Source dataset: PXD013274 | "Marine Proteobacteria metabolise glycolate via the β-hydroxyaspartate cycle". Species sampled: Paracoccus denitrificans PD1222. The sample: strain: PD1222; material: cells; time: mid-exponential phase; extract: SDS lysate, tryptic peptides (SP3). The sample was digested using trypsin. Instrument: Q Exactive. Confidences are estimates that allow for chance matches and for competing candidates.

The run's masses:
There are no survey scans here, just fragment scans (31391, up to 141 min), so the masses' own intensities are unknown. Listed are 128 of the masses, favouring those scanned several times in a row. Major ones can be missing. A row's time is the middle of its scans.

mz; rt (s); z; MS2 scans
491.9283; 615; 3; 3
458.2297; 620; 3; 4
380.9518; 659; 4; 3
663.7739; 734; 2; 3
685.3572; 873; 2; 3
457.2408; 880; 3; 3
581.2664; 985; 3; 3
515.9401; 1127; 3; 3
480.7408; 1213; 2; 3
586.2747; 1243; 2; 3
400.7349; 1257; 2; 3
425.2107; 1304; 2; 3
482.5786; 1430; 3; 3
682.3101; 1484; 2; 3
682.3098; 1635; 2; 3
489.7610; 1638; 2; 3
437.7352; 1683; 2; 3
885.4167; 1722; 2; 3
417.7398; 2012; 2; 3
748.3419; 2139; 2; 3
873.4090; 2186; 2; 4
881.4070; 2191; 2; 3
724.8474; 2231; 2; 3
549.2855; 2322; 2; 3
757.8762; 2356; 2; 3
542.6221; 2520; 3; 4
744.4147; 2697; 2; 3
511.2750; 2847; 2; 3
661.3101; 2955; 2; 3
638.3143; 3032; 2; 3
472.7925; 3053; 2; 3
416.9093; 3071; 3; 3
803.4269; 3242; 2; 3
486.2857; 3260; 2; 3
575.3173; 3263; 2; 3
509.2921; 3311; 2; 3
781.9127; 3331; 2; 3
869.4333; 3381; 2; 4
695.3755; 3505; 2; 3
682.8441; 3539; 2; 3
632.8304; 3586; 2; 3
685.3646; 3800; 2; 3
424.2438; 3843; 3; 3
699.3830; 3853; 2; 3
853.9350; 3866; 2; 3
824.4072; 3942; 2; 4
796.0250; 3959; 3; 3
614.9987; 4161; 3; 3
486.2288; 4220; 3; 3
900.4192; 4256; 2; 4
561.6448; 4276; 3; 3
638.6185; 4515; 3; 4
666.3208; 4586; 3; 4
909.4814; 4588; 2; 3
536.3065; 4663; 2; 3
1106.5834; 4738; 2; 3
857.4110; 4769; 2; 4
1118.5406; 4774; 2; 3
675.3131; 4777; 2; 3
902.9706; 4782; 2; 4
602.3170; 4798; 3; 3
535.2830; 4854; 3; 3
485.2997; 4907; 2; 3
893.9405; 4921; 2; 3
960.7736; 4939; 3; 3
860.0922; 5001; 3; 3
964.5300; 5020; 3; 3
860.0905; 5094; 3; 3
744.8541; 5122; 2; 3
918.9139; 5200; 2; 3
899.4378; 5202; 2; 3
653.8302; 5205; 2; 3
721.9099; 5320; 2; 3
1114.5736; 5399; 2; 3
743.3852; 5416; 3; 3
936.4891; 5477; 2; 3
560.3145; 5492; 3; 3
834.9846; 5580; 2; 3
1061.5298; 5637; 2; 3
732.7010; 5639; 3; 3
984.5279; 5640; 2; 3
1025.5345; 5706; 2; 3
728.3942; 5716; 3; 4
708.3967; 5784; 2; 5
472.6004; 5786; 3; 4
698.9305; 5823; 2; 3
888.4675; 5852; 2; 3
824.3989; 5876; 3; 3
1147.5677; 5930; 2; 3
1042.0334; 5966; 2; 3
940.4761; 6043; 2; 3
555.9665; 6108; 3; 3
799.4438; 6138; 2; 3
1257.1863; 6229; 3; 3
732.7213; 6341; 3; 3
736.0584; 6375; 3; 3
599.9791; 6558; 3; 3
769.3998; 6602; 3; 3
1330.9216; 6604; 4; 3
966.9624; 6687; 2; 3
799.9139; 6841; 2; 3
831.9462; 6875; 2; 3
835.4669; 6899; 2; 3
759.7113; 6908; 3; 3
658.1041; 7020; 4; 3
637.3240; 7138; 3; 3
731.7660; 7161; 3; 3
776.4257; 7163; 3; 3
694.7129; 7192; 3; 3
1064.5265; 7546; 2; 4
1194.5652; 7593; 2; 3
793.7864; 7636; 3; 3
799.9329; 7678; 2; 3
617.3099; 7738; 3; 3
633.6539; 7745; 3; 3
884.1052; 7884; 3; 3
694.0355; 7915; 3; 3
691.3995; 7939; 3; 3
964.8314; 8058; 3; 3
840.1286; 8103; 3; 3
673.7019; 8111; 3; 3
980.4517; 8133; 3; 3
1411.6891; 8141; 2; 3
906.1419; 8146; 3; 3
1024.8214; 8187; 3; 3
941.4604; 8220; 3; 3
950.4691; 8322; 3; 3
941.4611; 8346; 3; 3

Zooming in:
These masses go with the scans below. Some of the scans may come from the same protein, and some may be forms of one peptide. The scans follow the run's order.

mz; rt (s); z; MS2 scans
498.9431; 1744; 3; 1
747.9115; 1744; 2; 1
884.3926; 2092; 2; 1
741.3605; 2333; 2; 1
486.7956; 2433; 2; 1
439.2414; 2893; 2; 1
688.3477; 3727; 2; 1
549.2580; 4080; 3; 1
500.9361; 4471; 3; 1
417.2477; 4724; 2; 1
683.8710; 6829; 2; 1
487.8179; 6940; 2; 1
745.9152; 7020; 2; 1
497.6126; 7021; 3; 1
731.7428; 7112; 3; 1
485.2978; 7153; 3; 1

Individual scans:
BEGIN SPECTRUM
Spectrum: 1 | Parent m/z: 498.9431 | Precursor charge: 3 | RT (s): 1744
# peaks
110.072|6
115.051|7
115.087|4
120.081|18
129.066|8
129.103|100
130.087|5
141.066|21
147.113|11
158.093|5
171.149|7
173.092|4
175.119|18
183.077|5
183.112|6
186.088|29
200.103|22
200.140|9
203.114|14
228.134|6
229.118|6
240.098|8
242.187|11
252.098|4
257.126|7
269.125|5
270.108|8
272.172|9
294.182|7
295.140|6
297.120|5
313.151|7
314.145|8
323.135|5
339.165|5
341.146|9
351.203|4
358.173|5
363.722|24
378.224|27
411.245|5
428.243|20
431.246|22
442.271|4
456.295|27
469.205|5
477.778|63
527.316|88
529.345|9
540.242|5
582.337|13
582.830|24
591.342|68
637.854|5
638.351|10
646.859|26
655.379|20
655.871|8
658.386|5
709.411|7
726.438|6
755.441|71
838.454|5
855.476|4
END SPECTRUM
Annotated peaks: 175.12 -> y(1) +R, 272.17 -> y(2) +P, 726.44 -> y(6), 363.72 -> y(6)++, 855.48 -> y(7) +E, 428.24 -> y(7)++, 477.78 -> y(8)++ +V, 527.32 -> y(9)++ +V, 591.34 -> y(10)++ +Q, 655.38 -> y(11)++ +Q, 115.05 -> b(2) +GG, 186.09 -> b(3) +A, 314.15 -> b(4) +Q, 411.25 -> y(3)-NH3, 709.41 -> y(6)-NH3, 838.45 -> y(7)-NH3, 582.34 -> y(10)-H2O++, 582.83 -> y(10)-NH3++, 646.86 -> y(11)-NH3++, 297.12 -> b(4)-NH3, 158.09 -> a(3), 129.07 -> int(GA), 200.10 -> int(AQ), 200.14 -> int(QV-CO), 228.13 -> int(QV), 229.12 -> int(VE), 257.13 -> int(QQ)
Candidate peptides:
  GGAQQVVEGQIRPR 0.99
From: DUF1330 domain-containing protein (Pden_3708, A1B8D1)

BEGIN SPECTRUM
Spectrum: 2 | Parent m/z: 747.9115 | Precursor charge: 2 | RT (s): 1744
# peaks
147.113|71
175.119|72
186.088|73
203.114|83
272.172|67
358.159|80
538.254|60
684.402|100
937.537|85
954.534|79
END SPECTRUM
The same neutral mass as scan 1, at another charge and at about the same time. Recurring here: scan 1's b(3), y(1) and y(2).
Annotated peaks: 175.12 -> y(1) +R, 272.17 -> y(2) +P, 954.53 -> y(8), 186.09 -> b(3) +GGA, 937.54 -> y(8)-NH3
Candidate peptides:
  GGAQQVVEGQIRPR 0.90
From: DUF1330 domain-containing protein (Pden_3708, A1B8D1)

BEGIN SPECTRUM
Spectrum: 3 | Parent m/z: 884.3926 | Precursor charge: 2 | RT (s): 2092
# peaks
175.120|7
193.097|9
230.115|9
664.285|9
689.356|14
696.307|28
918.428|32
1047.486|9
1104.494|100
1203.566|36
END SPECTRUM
Annotated peaks: 175.12 -> y(1) +R, 689.36 -> y(7), 918.43 -> y(10) +GGD, 1047.49 -> y(11) +E, 1104.49 -> y(12) +G, 1203.57 -> y(13) +V, 664.29 -> b(6), 193.10 -> a(2), 230.12 -> int(TQ)
Candidate peptides:
  GYDTQVGEGGDALSGGER 0.90
From: ABC transporter related protein (Pden_1492, A1B248)

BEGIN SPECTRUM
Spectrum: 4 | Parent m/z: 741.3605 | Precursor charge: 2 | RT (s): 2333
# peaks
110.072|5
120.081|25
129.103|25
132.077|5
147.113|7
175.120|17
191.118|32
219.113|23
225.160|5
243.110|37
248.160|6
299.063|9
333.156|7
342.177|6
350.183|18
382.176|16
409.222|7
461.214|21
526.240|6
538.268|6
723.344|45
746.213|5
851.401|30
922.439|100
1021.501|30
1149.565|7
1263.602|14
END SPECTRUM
Annotated peaks: 175.12 -> y(1) +R, 409.22 -> y(3) +SF, 538.27 -> y(4) +E, 723.34 -> y(6) +GQ, 851.40 -> y(7) +Q, 922.44 -> y(8) +A, 1021.50 -> y(9) +V, 1149.57 -> y(10) +Q, 1263.60 -> y(11) +N, 219.11 -> b(2) +AF, 333.16 -> b(3) +N, 461.21 -> b(4) +Q, 191.12 -> a(2), 243.11 -> int(NQ), 342.18 -> int(NQV), 120.08 -> F immonium
Candidate peptides:
  AFNQVAQGQESFR 0.99
From: ABC transporter related protein (Pden_1492, A1B248)

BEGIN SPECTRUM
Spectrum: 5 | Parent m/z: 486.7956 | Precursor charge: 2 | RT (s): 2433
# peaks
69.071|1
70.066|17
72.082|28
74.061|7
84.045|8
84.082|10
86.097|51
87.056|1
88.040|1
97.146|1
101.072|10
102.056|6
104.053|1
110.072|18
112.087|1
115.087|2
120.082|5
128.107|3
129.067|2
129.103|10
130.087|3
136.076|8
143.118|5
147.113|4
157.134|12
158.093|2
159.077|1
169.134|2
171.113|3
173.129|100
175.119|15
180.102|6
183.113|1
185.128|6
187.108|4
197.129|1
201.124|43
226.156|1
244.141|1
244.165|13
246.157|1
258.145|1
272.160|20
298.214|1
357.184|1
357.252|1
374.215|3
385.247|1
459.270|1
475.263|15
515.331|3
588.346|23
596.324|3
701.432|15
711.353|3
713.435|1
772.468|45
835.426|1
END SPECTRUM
Annotated peaks: 175.12 -> y(1) +R, 246.16 -> y(2) +A, 374.22 -> y(3) +Q, 475.26 -> y(4) +T, 588.35 -> y(5) +L, 701.43 -> y(6) +I, 772.47 -> y(7) +A, 201.12 -> b(2) +TV, 272.16 -> b(3) +A, 385.25 -> b(4) +I, 158.09 -> y(1)-NH3, 183.11 -> b(2)-H2O, 74.06 -> a(1), 173.13 -> a(2), 244.17 -> a(3), 357.25 -> a(4), 143.12 -> int(VA-CO), 157.13 -> int(AI-CO), 171.11 -> int(VA), 185.13 -> int(AI), 298.21 -> int(AIL), 72.08 -> V immonium, 84.05 -> Q-NH3 immonium, 86.10 -> L/I immonium, 101.07 -> Q immonium, 112.09 -> R-NH3 immonium
Candidate peptides:
  TVAILTQAR 0.99
From: Bifunctional uridylyltransferase/uridylyl-removing enzyme (glnD, A1B928)

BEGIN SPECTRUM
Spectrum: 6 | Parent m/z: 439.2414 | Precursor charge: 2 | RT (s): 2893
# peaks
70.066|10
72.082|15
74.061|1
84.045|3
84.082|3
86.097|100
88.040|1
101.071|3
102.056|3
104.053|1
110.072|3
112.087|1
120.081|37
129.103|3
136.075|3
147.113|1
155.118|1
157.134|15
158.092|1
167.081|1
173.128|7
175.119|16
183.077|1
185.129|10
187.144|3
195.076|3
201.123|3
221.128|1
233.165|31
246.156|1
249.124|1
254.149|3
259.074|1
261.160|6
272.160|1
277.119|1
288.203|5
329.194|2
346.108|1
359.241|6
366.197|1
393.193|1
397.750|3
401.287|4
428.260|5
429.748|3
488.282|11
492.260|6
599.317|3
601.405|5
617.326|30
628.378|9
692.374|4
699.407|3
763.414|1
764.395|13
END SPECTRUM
Annotated peaks: 175.12 -> y(1) +R, 288.20 -> y(2) +L, 359.24 -> y(3) +A, 488.28 -> y(4) +E, 617.33 -> y(5) +E, 764.40 -> y(6) +F, 261.16 -> b(2) +LF, 158.09 -> y(1)-NH3, 599.32 -> y(5)-H2O, 233.17 -> a(2), 157.13 -> int(AL-CO), 185.13 -> int(AL), 249.12 -> int(FE-CO), 277.12 -> int(FE), 84.05 -> E-H2O immonium, 86.10 -> L/I immonium, 102.06 -> E immonium, 112.09 -> R-NH3 immonium, 120.08 -> F immonium
Candidate peptides:
  LFEEALR 0.99
From: Bifunctional uridylyltransferase/uridylyl-removing enzyme (glnD, A1B928)

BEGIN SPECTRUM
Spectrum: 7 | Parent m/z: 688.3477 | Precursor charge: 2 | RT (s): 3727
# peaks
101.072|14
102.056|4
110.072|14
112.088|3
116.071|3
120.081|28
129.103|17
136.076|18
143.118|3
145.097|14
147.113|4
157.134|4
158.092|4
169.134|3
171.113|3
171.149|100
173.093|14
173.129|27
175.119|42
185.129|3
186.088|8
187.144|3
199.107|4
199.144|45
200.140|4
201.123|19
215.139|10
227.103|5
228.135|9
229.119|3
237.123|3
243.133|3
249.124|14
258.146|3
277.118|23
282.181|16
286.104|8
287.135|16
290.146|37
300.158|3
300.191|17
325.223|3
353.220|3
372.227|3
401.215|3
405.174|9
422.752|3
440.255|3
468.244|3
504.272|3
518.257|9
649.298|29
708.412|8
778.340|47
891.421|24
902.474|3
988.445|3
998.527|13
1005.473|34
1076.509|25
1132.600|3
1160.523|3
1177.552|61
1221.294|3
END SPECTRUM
Annotated peaks: 175.12 -> y(1) +R, 290.15 -> y(2) +D, 405.17 -> y(3) +D, 518.26 -> y(4) +I, 649.30 -> y(5) +M, 778.34 -> y(6) +E, 891.42 -> y(7) +L, 1005.47 -> y(8) +N, 1076.51 -> y(9) +A, 1177.55 -> y(10) +T, 199.14 -> b(2) +VV, 300.19 -> b(3) +T, 158.09 -> y(1)-NH3, 988.45 -> y(8)-NH3, 1160.52 -> y(10)-NH3, 282.18 -> b(3)-H2O, 353.22 -> b(4)-H2O, 468.24 -> b(5)-NH3, 171.15 -> a(2), 145.10 -> int(TA-CO), 173.09 -> int(TA), 173.13 -> int(VT-CO), 186.09 -> int(AN), 200.14 -> int(NL-CO), 201.12 -> int(VT), 215.14 -> int(LE-CO), 228.14 -> int(NL), 229.12 -> int(ID), 243.13 -> int(LE), 287.14 -> int(TAN), 102.06 -> E immonium, 112.09 -> R-NH3 immonium
Candidate peptides:
  VVTANLEMIDDR 0.99
From: Bifunctional uridylyltransferase/uridylyl-removing enzyme (glnD, A1B928)

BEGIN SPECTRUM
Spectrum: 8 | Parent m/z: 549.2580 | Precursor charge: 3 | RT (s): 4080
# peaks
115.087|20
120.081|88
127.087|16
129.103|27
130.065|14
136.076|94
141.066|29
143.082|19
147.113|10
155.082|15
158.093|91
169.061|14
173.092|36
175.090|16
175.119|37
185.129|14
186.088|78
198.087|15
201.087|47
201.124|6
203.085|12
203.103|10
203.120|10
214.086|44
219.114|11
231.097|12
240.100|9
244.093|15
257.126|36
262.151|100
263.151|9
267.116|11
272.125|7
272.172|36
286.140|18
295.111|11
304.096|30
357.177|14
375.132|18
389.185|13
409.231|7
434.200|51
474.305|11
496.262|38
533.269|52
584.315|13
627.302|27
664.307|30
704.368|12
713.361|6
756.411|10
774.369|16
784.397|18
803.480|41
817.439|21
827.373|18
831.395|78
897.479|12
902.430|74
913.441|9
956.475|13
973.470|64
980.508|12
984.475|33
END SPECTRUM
Annotated peaks: 175.12 -> y(1) +R, 272.17 -> y(2) +P, 409.23 -> y(3) +H, 496.26 -> y(4) +S, 627.30 -> y(5) +M, 774.37 -> y(6) +F, 831.40 -> y(7) +G, 902.43 -> y(8) +A, 973.47 -> y(9) +A, 186.09 -> b(2) +NA, 257.13 -> b(3) +A, 169.06 -> b(2)-NH3, 240.10 -> b(3)-NH3, 158.09 -> a(2), 286.14 -> int(GDI), 304.10 -> int(MGD), 357.18 -> int(GDIA), 375.13 -> int(AMGD), 120.08 -> F immonium
Candidate peptides:
  NAAMGDIAAGFMSHPR 0.99
From: Bifunctional uridylyltransferase/uridylyl-removing enzyme (glnD, A1B928)
Further peaks fit a co-eluting peptide: IKEEFGIYMVGDSR (3+), giving 262.15 -> y(2), 434.20 -> y(4), 533.27 -> y(5), 664.31 -> y(6), 827.37 -> y(7), 980.51 -> b(8)

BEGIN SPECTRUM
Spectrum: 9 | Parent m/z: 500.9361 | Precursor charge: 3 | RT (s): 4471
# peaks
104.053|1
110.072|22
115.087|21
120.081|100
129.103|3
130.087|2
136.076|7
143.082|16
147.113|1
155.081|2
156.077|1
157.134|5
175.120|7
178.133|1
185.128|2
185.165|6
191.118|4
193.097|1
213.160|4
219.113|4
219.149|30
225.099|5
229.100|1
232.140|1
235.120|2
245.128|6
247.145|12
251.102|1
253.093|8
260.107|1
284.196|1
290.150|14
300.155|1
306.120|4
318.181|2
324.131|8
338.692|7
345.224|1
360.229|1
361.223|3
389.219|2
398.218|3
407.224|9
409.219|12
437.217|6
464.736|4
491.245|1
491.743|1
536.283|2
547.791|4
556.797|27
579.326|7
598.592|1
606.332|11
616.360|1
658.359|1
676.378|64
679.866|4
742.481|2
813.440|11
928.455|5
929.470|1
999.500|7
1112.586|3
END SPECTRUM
Annotated peaks: 175.12 -> y(1) +R, 409.22 -> y(3) +FS, 579.33 -> y(5) +GI, 676.38 -> y(6) +P, 338.69 -> y(6)++, 813.44 -> y(7) +H, 407.22 -> y(7)++, 464.74 -> y(8)++ +D, 999.50 -> y(9) +A, 1112.59 -> y(10) +L, 556.80 -> y(10)++, 606.33 -> y(11)++ +V, 679.87 -> y(12)++ +F, 143.08 -> b(2) +AA, 290.15 -> b(3) +F, 389.22 -> b(4) +V, 245.13 -> y(2)-NH3, 398.22 -> y(7)-H2O++, 491.25 -> y(9)-H2O++, 491.74 -> y(9)-NH3++, 547.79 -> y(10)-H2O++, 115.09 -> a(2), 361.22 -> a(4), 155.08 -> int(PG), 157.13 -> int(LA-CO), 185.13 -> int(LA), 185.17 -> int(VL-CO), 191.12 -> int(AF-CO), 213.16 -> int(VL), 219.11 -> int(AF), 219.15 -> int(FV-CO), 225.10 -> int(DH-CO), 235.12 -> int(HP), 247.15 -> int(FV), 253.09 -> int(DH), 284.20 -> int(VLA), 300.16 -> int(LAD), 318.18 -> int(AFV), 324.13 -> int(ADH), 360.23 -> int(FVL), 437.22 -> int(LADH), 110.07 -> H immonium, 120.08 -> F immonium
Candidate peptides:
  AAFVLADHPGIFSR 0.99
From: Bifunctional uridylyltransferase/uridylyl-removing enzyme (glnD, A1B928)

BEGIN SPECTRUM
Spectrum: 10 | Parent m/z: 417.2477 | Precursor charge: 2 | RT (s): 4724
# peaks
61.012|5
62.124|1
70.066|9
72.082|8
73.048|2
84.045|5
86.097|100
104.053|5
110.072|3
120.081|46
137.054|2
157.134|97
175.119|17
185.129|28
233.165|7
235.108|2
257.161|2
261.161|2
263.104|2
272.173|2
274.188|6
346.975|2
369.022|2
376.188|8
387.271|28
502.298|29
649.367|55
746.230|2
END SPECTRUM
Annotated peaks: none
Candidate peptides: unassigned

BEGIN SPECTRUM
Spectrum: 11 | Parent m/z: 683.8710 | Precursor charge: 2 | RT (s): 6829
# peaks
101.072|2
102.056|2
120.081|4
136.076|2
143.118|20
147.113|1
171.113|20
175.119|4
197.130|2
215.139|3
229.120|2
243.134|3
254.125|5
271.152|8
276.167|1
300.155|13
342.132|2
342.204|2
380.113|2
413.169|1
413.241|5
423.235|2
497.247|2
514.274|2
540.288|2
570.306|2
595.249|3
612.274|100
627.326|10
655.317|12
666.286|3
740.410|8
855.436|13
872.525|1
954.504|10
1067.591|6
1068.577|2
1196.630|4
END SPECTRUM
Annotated peaks: 175.12 -> y(1) +R, 276.17 -> y(2) +T, 423.24 -> y(3) +F, 570.31 -> y(4) +F, 855.44 -> y(7) +DLG, 954.50 -> y(8) +V, 1067.59 -> y(9) +L, 1196.63 -> y(10) +E, 171.11 -> b(2) +AV, 300.16 -> b(3) +E, 413.24 -> b(4) +L, 143.12 -> a(2), 215.14 -> int(EL-CO), 229.12 -> int(VE), 243.13 -> int(EL), 342.20 -> int(VEL), 102.06 -> E immonium, 120.08 -> F immonium
Candidate peptides:
  AVELVDLGFFTR 0.99
From: Bifunctional uridylyltransferase/uridylyl-removing enzyme (glnD, A1B928)

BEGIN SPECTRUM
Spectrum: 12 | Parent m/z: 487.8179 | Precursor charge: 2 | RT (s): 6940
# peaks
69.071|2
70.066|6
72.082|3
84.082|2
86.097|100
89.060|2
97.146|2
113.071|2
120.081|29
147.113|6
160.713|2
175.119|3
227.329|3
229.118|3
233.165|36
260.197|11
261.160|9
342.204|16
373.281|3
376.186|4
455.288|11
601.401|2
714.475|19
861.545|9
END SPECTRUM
Annotated peaks: 147.11 -> y(1) +K, 260.20 -> y(2) +L, 373.28 -> y(3) +L, 714.48 -> y(6) +LDL, 861.55 -> y(7) +F, 261.16 -> b(2) +IF, 233.17 -> a(2), 229.12 -> int(LD), 342.20 -> int(LDL), 376.19 -> int(FLD), 455.29 -> int(LDLL), 84.08 -> K-NH3 immonium, 86.10 -> L/I immonium, 120.08 -> F immonium
Candidate peptides:
  IFLDLLLK 0.99
From: Bifunctional uridylyltransferase/uridylyl-removing enzyme (glnD, A1B928)

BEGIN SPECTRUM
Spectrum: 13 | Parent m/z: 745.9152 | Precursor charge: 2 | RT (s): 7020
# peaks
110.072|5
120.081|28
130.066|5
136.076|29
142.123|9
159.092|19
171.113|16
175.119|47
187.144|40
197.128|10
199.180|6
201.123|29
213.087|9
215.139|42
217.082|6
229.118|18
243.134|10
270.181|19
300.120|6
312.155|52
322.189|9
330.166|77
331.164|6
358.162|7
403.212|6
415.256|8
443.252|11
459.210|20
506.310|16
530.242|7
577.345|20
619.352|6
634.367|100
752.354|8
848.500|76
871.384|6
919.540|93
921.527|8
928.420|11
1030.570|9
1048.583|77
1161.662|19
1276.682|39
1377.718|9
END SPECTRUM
Annotated peaks: 175.12 -> y(1) +R, 322.19 -> y(2) +F, 506.31 -> y(4) +AL, 577.35 -> y(5) +A, 634.37 -> y(6) +G, 848.50 -> y(8) +TL, 919.54 -> y(9) +A, 1048.58 -> y(10) +E, 1161.66 -> y(11) +L, 1276.68 -> y(12) +D, 1377.72 -> y(13) +T, 215.14 -> b(2) +IT, 330.17 -> b(3) +D, 443.25 -> b(4) +L, 1030.57 -> y(10)-H2O, 197.13 -> b(2)-H2O, 312.16 -> b(3)-H2O, 187.14 -> a(2), 415.26 -> a(4), 171.11 -> int(LG), 201.12 -> int(DL-CO), 217.08 -> int(TD), 229.12 -> int(DL), 243.13 -> int(LE), 358.16 -> int(DLE), 459.21 -> int(TDLE), 120.08 -> F immonium
Candidate peptides:
  ITDLEATLGAALFR 0.99
From: Transcriptional regulator, LysR family (Pden_0327, A1AYU7)

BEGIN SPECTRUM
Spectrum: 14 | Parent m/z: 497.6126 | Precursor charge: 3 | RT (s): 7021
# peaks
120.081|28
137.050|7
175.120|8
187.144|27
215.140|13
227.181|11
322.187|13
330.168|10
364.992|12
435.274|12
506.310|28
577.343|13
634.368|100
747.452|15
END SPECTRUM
Same neutral mass as scan 13, in a different charge state and at about the same time. The peaks in common include that scan's b(2), b(3), y(1), y(2), y(4), y(5) and y(6).
Annotated peaks: 175.12 -> y(1) +R, 322.19 -> y(2) +F, 435.27 -> y(3) +L, 506.31 -> y(4) +A, 577.34 -> y(5) +A, 634.37 -> y(6) +G, 747.45 -> y(7) +L, 215.14 -> b(2) +IT, 330.17 -> b(3) +D, 187.14 -> a(2), 120.08 -> F immonium
Candidate peptides:
  ITDLEATLGAALFR 0.99
From: Transcriptional regulator, LysR family (Pden_0327, A1AYU7)

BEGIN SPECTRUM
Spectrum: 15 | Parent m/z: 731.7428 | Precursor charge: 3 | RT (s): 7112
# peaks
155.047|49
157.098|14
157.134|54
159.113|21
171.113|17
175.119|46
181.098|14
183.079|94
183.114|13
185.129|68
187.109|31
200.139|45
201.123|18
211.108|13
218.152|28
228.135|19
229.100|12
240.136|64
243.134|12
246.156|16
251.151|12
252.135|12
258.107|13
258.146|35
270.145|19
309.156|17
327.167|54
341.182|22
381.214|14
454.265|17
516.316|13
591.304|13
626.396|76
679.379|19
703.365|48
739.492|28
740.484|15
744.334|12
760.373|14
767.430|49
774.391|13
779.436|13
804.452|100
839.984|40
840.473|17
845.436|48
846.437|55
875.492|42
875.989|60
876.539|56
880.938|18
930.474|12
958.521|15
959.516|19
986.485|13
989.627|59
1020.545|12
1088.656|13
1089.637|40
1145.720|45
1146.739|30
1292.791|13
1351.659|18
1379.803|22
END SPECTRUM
Annotated peaks: 175.12 -> y(1) +R, 246.16 -> y(2) +A, 626.40 -> y(6), 739.49 -> y(7) +L, 876.54 -> y(8) +H, 989.63 -> y(9) +L, 1145.72 -> y(11) +GV, 1292.79 -> y(12) +F, 1379.80 -> y(13) +S, 804.45 -> y(15)++ +PM, 839.98 -> y(16)++ +A, 875.49 -> y(17)++ +A, 258.15 -> b(3) +GSL, 240.14 -> b(3)-H2O, 327.17 -> b(4)-H2O, 875.99 -> y(17)++ 13C
Candidate peptides:
  GSLSVAAPMSFGVLHLGPIIAR 0.99
From: Transcriptional regulator, LysR family (Pden_0327, A1AYU7)

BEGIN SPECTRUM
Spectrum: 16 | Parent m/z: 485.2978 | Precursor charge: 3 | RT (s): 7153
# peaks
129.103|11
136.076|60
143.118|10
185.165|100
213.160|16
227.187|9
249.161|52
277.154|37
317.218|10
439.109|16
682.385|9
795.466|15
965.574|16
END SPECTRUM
Annotated peaks: 317.22 -> y(3) +IGK, 682.39 -> y(6) +LHD, 795.47 -> y(7) +L, 965.57 -> y(9) +AV, 213.16 -> b(2) +VI, 129.10 -> y(1)-H2O, 185.17 -> a(2), 249.16 -> int(IY-CO), 277.15 -> int(IY), 136.08 -> Y immonium
Candidate peptides:
  VIYLAVLLHDIGK 0.90
From: Bifunctional uridylyltransferase/uridylyl-removing enzyme (glnD, A1B928)

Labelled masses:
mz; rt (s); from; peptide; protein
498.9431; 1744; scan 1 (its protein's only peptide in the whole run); GGAQQVVEGQIRPR; DUF1330 domain-containing protein (A1B8D1) (rests on one peptide)
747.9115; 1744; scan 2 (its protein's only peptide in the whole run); GGAQQVVEGQIRPR; DUF1330 domain-containing protein (A1B8D1) (rests on one peptide)
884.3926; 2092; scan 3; GYDTQVGEGGDALSGGER; ABC transporter related protein (A1B248)
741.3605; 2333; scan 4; AFNQVAQGQESFR; ABC transporter related protein (A1B248)
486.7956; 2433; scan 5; TVAILTQAR; glnD
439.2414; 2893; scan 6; LFEEALR; glnD
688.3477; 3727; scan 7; VVTANLEMIDDR; glnD
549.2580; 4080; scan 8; NAAMGDIAAGFMSHPR; glnD
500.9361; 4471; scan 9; AAFVLADHPGIFSR; glnD
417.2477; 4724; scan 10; unknown; -
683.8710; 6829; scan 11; AVELVDLGFFTR; glnD
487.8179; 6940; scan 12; IFLDLLLK; glnD
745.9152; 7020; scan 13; ITDLEATLGAALFR; Transcriptional regulator, LysR family (A1AYU7)
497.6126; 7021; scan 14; ITDLEATLGAALFR; Transcriptional regulator, LysR family (A1AYU7)
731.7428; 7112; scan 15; GSLSVAAPMSFGVLHLGPIIAR; Transcriptional regulator, LysR family (A1AYU7)
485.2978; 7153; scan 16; VIYLAVLLHDIGK; glnD

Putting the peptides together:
- Scans 3 and 4: 2 peptides of ABC transporter related protein (Pden_1492, A1B248). These scans cover residues 228-240 and 472-489 of its 592 residues.
- Scans 5, 6, 7, 8, 9, 11, 12 and 16: 8 peptides of Bifunctional uridylyltransferase/uridylyl-removing enzyme (glnD, A1B928). These scans cover residues 49-73, 272-283, 412-418, 430-441, 451-458, 537-549 and 740-753 of its 936 residues.
- Scans 13, 14 and 15: 2 peptides of Transcriptional regulator, LysR family (Pden_0327, A1AYU7). These scans cover residues 38-51 and 96-117 of its 324 residues.